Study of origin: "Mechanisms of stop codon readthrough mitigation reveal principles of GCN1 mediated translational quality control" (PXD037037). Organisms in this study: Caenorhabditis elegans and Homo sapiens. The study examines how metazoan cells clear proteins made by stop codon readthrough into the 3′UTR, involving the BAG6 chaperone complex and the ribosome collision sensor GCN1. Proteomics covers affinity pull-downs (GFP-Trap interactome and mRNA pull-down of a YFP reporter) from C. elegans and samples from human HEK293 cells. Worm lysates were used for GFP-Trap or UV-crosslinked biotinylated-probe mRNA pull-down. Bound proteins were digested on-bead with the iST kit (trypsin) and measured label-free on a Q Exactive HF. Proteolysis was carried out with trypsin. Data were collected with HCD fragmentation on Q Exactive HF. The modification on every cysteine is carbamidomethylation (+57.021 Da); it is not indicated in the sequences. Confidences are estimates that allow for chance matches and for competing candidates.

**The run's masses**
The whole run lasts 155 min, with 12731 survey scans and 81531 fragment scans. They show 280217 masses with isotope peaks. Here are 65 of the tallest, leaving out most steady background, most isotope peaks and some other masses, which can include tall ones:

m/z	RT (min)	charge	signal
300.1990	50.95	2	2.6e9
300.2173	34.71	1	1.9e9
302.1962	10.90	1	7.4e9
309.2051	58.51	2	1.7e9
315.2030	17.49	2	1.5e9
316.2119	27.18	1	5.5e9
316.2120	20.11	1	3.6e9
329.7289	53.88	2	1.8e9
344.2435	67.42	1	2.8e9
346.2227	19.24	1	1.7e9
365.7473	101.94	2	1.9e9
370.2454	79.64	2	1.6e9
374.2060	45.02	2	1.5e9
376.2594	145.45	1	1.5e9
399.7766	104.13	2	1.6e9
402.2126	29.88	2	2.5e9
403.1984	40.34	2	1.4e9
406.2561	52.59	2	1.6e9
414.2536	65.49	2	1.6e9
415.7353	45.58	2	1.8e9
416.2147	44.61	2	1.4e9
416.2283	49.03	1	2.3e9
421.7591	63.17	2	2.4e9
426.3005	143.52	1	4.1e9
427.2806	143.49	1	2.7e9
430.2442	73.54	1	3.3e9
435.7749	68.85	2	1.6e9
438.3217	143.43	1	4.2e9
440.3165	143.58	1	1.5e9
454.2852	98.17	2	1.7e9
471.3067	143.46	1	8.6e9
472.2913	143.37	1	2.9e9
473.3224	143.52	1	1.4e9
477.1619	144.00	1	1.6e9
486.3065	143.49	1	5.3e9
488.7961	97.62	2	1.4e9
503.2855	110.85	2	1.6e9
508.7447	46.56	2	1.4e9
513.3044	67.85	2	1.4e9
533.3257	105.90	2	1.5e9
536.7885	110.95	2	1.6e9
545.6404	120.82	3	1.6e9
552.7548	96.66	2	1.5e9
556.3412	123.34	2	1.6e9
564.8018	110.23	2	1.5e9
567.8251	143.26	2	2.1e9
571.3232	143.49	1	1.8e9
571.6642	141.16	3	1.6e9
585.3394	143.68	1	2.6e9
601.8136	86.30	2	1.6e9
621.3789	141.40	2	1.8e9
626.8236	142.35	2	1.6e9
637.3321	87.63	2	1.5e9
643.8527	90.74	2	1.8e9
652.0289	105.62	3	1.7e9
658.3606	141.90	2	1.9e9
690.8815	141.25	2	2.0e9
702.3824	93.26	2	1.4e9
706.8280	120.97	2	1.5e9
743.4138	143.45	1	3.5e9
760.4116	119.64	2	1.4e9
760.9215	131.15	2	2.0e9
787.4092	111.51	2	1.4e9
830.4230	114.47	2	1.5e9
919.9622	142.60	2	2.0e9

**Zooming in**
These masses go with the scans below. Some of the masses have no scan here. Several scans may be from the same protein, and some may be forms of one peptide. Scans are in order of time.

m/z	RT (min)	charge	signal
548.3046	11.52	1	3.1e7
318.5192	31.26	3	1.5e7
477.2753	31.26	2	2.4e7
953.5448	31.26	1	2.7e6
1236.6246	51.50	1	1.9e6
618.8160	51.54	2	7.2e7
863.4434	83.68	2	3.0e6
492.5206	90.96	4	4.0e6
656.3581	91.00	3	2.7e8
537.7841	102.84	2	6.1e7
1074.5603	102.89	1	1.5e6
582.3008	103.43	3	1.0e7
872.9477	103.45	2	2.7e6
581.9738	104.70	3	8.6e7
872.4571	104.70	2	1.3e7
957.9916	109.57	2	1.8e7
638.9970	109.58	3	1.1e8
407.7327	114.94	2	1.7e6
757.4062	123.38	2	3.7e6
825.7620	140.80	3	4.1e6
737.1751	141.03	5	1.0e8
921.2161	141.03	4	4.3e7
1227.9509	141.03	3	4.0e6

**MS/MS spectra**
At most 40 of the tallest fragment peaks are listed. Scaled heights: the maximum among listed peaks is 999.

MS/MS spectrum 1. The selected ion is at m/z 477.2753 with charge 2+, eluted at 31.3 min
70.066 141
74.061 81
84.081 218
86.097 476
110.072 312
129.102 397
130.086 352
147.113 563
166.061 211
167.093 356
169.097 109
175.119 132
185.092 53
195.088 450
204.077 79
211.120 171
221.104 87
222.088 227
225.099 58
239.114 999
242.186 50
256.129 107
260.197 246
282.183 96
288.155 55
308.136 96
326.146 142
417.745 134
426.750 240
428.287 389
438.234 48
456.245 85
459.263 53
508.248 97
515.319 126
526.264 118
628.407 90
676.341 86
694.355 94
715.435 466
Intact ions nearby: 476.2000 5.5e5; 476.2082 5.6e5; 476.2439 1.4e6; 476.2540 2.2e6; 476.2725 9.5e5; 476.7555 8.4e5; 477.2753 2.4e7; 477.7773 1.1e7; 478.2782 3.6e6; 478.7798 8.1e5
Marked peaks: 147.11 is y1 +K, 260.20 is y2 +L, 428.29 is y4 +PA, 515.32 is y5 +S, 628.41 is y6 +L, 715.44 is y7 +S, 426.75 is y8 2+ +H, 239.11 is b2 +TH, 326.15 is b3 +S, 526.26 is b5 +LS, 694.36 is b7 +PA, 129.10 is y1-H2O, 130.09 is y1-NH3, 242.19 is y2-H2O, 417.75 is y8-H2O 2+, 221.10 is b2-H2O, 308.14 is b3-H2O, 508.25 is b5-H2O, 676.34 is b7-H2O, 74.06 is a1, 211.12 is a2, 169.10 is internal PA, 185.09 is internal SP, 225.10 is internal HS, 256.13 is internal SPA, 282.18 is internal PAL, 288.16 is internal SLS, 70.07 is Imm-P, 84.08 is Imm-K-NH3, 86.10 is Imm-L/I, 110.07 is Imm-H
Rank 1: THSLSPALK, probability 99%

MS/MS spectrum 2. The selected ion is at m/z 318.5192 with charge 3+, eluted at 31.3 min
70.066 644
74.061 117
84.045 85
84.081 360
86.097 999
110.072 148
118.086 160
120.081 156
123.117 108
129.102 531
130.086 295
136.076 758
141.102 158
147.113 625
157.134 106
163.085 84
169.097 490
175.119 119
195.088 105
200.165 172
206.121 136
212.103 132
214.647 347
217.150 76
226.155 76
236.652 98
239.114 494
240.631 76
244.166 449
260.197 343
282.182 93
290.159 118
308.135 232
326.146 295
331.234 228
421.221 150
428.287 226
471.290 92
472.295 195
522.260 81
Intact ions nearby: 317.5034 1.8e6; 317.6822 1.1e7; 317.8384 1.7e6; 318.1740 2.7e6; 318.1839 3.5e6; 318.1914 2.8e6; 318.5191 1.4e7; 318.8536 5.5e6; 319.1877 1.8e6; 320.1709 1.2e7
Same neutral mass as scan 1, at another charge and at about the same time. The peaks in common include scan 1's b2, b3, y1, y2 and y4.
Marked peaks: 147.11 is y1 +K, 74.06 is y1 2+, 260.20 is y2 +L, 331.23 is y3 +A, 428.29 is y4 +P, 214.65 is y4 2+, 239.11 is b2 +TH, 326.15 is b3 +S, 129.10 is y1-H2O, 130.09 is y1-NH3, 308.14 is b3-H2O, 421.22 is b4-H2O, 141.10 is internal PA-CO, 169.10 is internal PA, 282.18 is internal PAL, 70.07 is Imm-P, 84.08 is Imm-K-NH3, 86.10 is Imm-L/I, 110.07 is Imm-H
Rank 1: THSLSPALK, probability 99%

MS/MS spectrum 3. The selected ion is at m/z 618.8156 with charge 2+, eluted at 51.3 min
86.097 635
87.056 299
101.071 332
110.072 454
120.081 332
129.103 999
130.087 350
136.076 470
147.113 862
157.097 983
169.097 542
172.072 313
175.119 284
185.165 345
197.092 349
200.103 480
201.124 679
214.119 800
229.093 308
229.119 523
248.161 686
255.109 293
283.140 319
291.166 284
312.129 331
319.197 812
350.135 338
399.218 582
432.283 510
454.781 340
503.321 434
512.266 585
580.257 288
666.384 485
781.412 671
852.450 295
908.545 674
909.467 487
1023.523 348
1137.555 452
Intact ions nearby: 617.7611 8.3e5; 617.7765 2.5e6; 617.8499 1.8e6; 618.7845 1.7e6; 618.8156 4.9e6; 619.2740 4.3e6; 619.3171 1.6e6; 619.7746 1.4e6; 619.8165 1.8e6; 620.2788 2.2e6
Marked peaks: 147.11 is y1 +K, 248.16 is y2 +T, 319.20 is y3 +A, 432.28 is y4 +L, 503.32 is y5 +A, 666.38 is y6 +Y, 781.41 is y7 +D, 852.45 is y8 +A, 909.47 is y9 +G, 1023.52 is y10 +N, 512.27 is y10 2+, 1137.56 is y12 +GG, 157.10 is b2 +VG, 214.12 is b3 +G, 130.09 is y1-NH3, 129.10 is a2, 172.07 is internal GN, 229.09 is internal GGN, 350.14 is internal ADY, 86.10 is Imm-L/I, 87.06 is Imm-N, 136.08 is Imm-Y
Rank 1: VGGNGADYALATK, probability 99%

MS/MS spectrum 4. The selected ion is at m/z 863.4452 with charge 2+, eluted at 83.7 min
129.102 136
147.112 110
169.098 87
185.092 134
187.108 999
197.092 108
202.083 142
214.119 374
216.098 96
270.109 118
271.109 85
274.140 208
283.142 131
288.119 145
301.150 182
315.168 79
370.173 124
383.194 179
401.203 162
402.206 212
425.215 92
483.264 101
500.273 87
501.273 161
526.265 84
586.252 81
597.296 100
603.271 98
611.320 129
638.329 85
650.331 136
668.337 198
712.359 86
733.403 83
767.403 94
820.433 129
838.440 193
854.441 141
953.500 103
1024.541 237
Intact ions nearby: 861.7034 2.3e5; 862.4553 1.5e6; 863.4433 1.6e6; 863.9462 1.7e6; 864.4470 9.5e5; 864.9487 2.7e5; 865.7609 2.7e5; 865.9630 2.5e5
Marked peaks: 187.11 is y2 +PA, 274.14 is y3 +S, 611.32 is y6 +HSL, 712.36 is y7 +T, 854.44 is y9 +AA, 953.50 is y10 +V, 1024.54 is y11 +A, 214.12 is b2 +VN, 301.15 is b3 +S, 603.27 is b6 +SSQ, 169.10 is y2-H2O, 197.09 is b2-NH3, 283.14 is b3-H2O, 370.17 is b4-H2O, 586.25 is b6-NH3, 185.09 is internal SP, 202.08 is internal NS, 216.10 is internal SQ, 315.17 is internal SQV, 425.22 is internal HSLS
Rank 1: VNSSSQVAVAATHSLSPA, probability 99%

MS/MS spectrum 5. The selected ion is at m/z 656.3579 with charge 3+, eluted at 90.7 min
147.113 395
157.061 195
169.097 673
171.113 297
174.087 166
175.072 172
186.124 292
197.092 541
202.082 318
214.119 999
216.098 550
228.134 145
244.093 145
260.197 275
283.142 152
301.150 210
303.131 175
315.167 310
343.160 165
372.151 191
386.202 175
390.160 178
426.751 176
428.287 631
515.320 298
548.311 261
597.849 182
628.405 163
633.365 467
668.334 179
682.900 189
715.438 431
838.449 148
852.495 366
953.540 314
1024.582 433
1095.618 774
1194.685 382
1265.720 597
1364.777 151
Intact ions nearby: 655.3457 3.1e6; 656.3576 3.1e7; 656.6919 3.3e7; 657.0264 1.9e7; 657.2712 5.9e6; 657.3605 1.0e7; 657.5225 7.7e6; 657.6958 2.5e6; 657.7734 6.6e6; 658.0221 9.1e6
Compared with scan 4, the neutral mass is about 241.18 Da heavier. The peaks in common include scan 4's b2 and b3. Shifted by that mass: scan 4's y2 to 428.29 (y4 here), y3 to 515.32 (y5 here), y6 to 852.50 (y8 here), y7 to 953.54 (y9 here), y9 to 1095.62 (y11 here).
Marked peaks: 147.11 is y1 +K, 260.20 is y2 +L, 428.29 is y4 +PA, 515.32 is y5 +S, 628.41 is y6 +L, 715.44 is y7 +S, 852.50 is y8 +H, 426.75 is y8 2+, 953.54 is y9 +T, 1024.58 is y10 +A, 1095.62 is y11 +A, 548.31 is y11 2+, 1194.69 is y12 +V, 597.85 is y12 2+, 1265.72 is y13 +A, 633.37 is y13 2+, 1364.78 is y14 +V, 682.90 is y14 2+, 214.12 is b2 +VN, 301.15 is b3 +S, 197.09 is b2-NH3, 283.14 is b3-H2O, 186.12 is a2, 157.06 is internal SS-H2O, 169.10 is internal PA, 171.11 is internal VA, 174.09 is internal NS-CO, 175.07 is internal SS, 202.08 is internal NS, 216.10 is internal SQ, 228.13 is internal QV, 303.13 is internal SSQ, 315.17 is internal SQV, 386.20 is internal SQVA, 390.16 is internal SSSQ
Rank 1: VNSSSQVAVAATHSLSPALK, probability 99%

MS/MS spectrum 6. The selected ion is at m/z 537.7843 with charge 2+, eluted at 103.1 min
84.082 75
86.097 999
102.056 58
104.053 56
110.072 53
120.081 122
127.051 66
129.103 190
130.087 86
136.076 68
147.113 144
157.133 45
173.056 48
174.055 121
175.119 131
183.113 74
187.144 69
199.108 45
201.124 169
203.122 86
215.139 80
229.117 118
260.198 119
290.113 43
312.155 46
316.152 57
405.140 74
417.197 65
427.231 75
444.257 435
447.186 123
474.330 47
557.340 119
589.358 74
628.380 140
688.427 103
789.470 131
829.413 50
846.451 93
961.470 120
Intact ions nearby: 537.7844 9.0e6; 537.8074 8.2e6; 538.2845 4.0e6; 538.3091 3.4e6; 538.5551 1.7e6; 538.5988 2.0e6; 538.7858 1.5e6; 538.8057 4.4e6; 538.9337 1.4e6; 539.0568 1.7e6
Marked peaks: 175.12 is y1 +R, 444.26 is y4 +PTA, 557.34 is y5 +L, 628.38 is y6 +A, 846.45 is y7 +W[Dioxidation], 961.47 is y8 +D, 229.12 is b2 +LD, 447.19 is b3 +W[Dioxidation], 829.41 is b7, 427.23 is y4-NH3, 201.12 is a2, 199.11 is internal PT, 290.11 is internal W[Dioxidation]A, 405.14 is internal DW[Dioxidation]A, 86.10 is Imm-L/I
Rank 1: LDW[Dioxidation]ALPTAR, probability 90%

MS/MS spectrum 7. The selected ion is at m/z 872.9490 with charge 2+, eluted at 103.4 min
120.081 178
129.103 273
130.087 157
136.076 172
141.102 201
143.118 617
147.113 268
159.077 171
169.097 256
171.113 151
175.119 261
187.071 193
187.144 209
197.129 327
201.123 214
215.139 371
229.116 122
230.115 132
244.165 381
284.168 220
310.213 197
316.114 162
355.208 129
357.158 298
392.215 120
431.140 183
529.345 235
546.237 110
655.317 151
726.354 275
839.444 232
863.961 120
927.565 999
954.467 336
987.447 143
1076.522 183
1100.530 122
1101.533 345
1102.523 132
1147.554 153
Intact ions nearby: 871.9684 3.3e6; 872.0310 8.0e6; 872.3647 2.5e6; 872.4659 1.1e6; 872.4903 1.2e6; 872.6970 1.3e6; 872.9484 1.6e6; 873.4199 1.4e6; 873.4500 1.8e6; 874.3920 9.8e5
Marked peaks: 147.11 is y1 +K, 284.17 is y2 +H, 355.21 is y3 +A, 655.32 is y6 +AND, 726.35 is y7 +A, 839.44 is y8 +L, 954.47 is y9 +N[Deamidated], 1101.53 is y10 +F, 215.14 is b2 +LT, 129.10 is y1-H2O, 130.09 is y1-NH3, 197.13 is b2-H2O, 310.21 is b3-H2O, 187.14 is a2, 120.08 is Imm-F
Rank 1: LTLSTQFN[Deamidated]LAANDAHK, probability 99%

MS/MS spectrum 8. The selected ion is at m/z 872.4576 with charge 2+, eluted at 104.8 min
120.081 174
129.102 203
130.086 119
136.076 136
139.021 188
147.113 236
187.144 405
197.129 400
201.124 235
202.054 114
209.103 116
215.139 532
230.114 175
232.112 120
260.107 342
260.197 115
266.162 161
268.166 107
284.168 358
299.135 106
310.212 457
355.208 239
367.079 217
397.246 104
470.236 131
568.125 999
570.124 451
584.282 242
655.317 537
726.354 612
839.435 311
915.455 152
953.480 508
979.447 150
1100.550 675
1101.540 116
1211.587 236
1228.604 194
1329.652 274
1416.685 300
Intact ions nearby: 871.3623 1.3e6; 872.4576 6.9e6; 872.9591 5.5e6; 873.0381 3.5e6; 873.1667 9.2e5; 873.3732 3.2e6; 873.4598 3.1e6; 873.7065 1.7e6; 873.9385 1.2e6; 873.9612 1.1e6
Against scan 7, this peptide measures about 0.98 Da lighter. Shared peaks include scan 7's b2, y1, y2, y3, y6, y7 and y8. Shifted by that mass: that scan's y9 to 953.48, y10 to 1100.55.
Marked peaks: 147.11 is y1 +K, 284.17 is y2 +H, 355.21 is y3 +A, 470.24 is y4 +D, 584.28 is y5 +N, 655.32 is y6 +A, 726.35 is y7 +A, 839.44 is y8 +L, 953.48 is y9 +N, 1100.55 is y10 +F, 1228.60 is y11 +Q, 1329.65 is y12 +T, 1416.69 is y13 +S, 215.14 is b2 +LT, 129.10 is y1-H2O, 130.09 is y1-NH3, 266.16 is y2-H2O, 1211.59 is y11-NH3, 197.13 is b2-H2O, 310.21 is b3-H2O, 397.25 is b4-H2O, 187.14 is a2, 201.12 is internal LS, 209.10 is internal AH, 230.11 is internal TQ, 120.08 is Imm-F
Rank 1: LTLSTQFNLAANDAHK, probability 99%

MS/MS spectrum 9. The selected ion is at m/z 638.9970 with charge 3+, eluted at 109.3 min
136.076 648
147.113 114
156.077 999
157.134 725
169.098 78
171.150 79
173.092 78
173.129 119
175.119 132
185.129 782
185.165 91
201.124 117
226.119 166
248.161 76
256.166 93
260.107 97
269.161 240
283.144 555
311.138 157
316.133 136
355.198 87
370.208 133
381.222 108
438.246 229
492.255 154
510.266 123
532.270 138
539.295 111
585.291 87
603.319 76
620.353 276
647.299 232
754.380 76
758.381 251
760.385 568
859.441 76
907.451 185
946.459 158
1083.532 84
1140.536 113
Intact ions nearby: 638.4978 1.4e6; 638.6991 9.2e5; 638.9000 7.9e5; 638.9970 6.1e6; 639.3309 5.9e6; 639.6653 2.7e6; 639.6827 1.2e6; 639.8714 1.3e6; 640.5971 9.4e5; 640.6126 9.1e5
Marked peaks: 156.08 is y1 +H, 269.16 is y2 +L, 370.21 is y3 +T, 758.38 is y6 +PQY, 859.44 is y7 +T, 946.46 is y8 +S, 1083.53 is y9 +H, 1140.54 is y10 +G, 185.13 is b2 +LA, 256.17 is b3 +A, 157.13 is a2, 173.09 is internal AT, 173.13 is internal SL-CO, 201.12 is internal SL, 226.12 is internal PQ, 136.08 is Imm-Y
Rank 1: LAATSLAFGHSTPQYTLH, probability 99%

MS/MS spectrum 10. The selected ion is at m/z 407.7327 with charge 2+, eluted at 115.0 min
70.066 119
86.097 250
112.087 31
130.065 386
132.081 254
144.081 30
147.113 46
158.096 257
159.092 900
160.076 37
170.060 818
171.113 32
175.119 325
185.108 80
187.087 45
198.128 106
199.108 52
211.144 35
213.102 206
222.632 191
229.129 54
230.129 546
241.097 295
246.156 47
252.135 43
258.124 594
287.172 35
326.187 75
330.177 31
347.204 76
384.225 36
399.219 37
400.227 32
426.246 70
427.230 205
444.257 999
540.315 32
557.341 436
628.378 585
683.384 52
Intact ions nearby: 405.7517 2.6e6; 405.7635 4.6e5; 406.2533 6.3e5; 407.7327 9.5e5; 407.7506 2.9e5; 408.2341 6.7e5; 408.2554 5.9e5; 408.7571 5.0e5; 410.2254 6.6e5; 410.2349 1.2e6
Compared with scan 6, this peptide measures about 260.10 Da lighter. The peaks in common include scan 6's y1, y4, y5 and y6.
Marked peaks: 175.12 is y1 +R, 246.16 is y2 +A, 347.20 is y3 +T, 444.26 is y4 +P, 222.63 is y4 2+, 557.34 is y5 +L, 628.38 is y6 +A, 258.12 is b2 +WA, 229.13 is y2-NH3, 330.18 is y3-NH3, 426.25 is y4-H2O, 427.23 is y4-NH3, 540.32 is y5-NH3, 230.13 is a2, 399.22 is prec-NH3 2+, 171.11 is internal PT-CO, 199.11 is internal PT, 211.14 is internal LP, 70.07 is Imm-P, 86.10 is Imm-L/I, 112.09 is Imm-R-NH3, 159.09 is Imm-W
Rank 1: WALPTAR, probability 99%

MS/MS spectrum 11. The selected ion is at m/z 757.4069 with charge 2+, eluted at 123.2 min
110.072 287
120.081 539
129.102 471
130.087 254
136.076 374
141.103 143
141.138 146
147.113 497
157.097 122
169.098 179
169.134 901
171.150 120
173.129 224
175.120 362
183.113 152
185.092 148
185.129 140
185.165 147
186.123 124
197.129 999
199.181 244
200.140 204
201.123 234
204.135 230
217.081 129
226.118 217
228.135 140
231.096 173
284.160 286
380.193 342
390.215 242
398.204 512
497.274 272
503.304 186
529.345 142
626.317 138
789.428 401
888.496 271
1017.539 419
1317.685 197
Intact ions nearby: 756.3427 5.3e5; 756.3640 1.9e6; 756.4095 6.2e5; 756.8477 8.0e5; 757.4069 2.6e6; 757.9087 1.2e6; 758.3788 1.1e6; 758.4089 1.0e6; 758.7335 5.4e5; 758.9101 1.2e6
Marked peaks: 147.11 is y1 +K, 390.22 is y3 +GW, 503.30 is y4 +L, 789.43 is y7 +GTQ, 888.50 is y8 +V, 1017.54 is y9 +E, 1317.69 is y12 +SNV, 197.13 is b2 +[Delta:H(2)C(2)]-VA, 284.16 is b3 +S, 398.20 is b4 +N, 497.27 is b5 +V, 626.32 is b6 +E, 129.10 is y1-H2O, 130.09 is y1-NH3, 380.19 is b4-H2O, 169.13 is a2, 157.10 is internal VG
Rank 1: [Delta:H(2)C(2)]-VASNVEVGTQLGWK, probability 90%

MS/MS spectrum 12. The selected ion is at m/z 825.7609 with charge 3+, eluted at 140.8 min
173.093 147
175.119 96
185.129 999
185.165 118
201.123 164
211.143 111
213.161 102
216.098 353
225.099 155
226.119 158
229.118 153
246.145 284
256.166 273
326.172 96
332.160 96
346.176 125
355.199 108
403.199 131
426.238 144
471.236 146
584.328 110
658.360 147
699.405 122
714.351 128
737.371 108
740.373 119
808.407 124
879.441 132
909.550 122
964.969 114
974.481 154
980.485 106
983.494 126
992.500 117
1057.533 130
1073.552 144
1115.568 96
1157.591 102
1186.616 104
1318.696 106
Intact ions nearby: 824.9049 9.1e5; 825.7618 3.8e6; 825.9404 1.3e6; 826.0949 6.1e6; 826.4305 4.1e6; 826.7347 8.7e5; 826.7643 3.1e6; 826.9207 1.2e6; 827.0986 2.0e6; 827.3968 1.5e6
Marked peaks: 246.15 is y2 +IN, 185.13 is b2 +LA, 256.17 is b3 +A, 1157.59 is b12, 992.50 is b19 2+, 1115.57 is b21 2+ +FV, 229.12 is y2-NH3, 426.24 is b5-H2O, 983.49 is b19-H2O 2+, 471.24 is internal HSFV, 740.37 is internal PQYTLH
Rank 1: LAATSLAFGHSTPQYTLHSFVIN, probability 60%

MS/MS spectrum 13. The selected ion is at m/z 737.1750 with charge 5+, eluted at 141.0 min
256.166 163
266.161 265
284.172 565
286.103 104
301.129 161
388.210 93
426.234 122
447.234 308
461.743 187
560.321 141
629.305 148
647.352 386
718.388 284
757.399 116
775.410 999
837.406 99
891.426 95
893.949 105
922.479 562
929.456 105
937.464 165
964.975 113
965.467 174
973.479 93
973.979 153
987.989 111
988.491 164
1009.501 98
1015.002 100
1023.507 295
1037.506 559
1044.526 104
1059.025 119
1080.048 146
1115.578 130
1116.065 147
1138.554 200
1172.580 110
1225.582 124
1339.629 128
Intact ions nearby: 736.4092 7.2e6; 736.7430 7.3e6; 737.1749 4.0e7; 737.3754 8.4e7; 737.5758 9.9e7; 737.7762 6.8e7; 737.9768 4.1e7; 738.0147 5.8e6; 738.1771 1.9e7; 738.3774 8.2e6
Marked peaks: 284.17 is y2 +HK, 447.23 is y3 +Y, 560.32 is y4 +L, 647.35 is y5 +S, 718.39 is y6 +A, 775.41 is y7 +G, 388.21 is y7 2+, 922.48 is y8 +F, 461.74 is y8 2+, 1037.51 is y9 +D, 1138.55 is y10 +T, 1225.58 is y11 +S, 1339.63 is y12 +N, 256.17 is b3 +LAA, 1115.58 is b21 2+, 266.16 is y2-H2O, 757.40 is y7-H2O, 426.23 is b5-H2O, 301.13 is internal YH
Rank 1: LAATSLAFGHSTPQYTLHSFVINSTDFGASLYHK, probability 90%

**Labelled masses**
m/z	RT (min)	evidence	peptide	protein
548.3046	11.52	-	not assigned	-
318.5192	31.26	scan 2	THSLSPALK	vdac-1
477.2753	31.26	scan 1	THSLSPALK	vdac-1
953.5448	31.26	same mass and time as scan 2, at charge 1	THSLSPALK	vdac-1
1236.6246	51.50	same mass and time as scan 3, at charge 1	VGGNGADYALATK	vdac-1
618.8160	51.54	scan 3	VGGNGADYALATK	vdac-1
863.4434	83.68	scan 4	VNSSSQVAVAATHSLSPA	vdac-1
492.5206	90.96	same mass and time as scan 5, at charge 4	VNSSSQVAVAATHSLSPALK	vdac-1
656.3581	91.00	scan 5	VNSSSQVAVAATHSLSPALK	vdac-1
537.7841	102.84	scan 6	LDW[Dioxidation]ALPTAR	vdac-1
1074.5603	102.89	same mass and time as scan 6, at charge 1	LDW[Dioxidation]ALPTAR	vdac-1
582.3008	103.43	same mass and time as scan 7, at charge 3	LTLSTQFN[Deamidated]LAANDAHK	vdac-1
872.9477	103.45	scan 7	LTLSTQFN[Deamidated]LAANDAHK	vdac-1
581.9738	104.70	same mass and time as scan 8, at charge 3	LTLSTQFNLAANDAHK	vdac-1
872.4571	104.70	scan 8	LTLSTQFNLAANDAHK	vdac-1
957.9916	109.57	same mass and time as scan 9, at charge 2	LAATSLAFGHSTPQYTLH	vdac-1
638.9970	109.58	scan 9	LAATSLAFGHSTPQYTLH	vdac-1
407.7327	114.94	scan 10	WALPTAR	vdac-1
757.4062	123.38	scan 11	[Delta:H(2)C(2)]-VASNVEVGTQLGWK	vdac-1
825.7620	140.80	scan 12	LAATSLAFGHSTPQYTLHSFVIN (uncertain)	vdac-1, if the peptide is right
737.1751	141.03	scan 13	LAATSLAFGHSTPQYTLHSFVINSTDFGASLYHK	vdac-1
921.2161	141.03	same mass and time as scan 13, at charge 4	LAATSLAFGHSTPQYTLHSFVINSTDFGASLYHK	vdac-1
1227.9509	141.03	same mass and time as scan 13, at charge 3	LAATSLAFGHSTPQYTLHSFVINSTDFGASLYHK	vdac-1

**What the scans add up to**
- Scans 1, 2, 3, 4, 5, 6, 7, 8, 9, 10, 11 and 13: 10 peptides of Probable voltage-dependent anion-selective channel (vdac-1, Q21752). These scans cover residues 117-125, 164-224 and 237-272 of its 283 residues. Scan 12 may belong here too.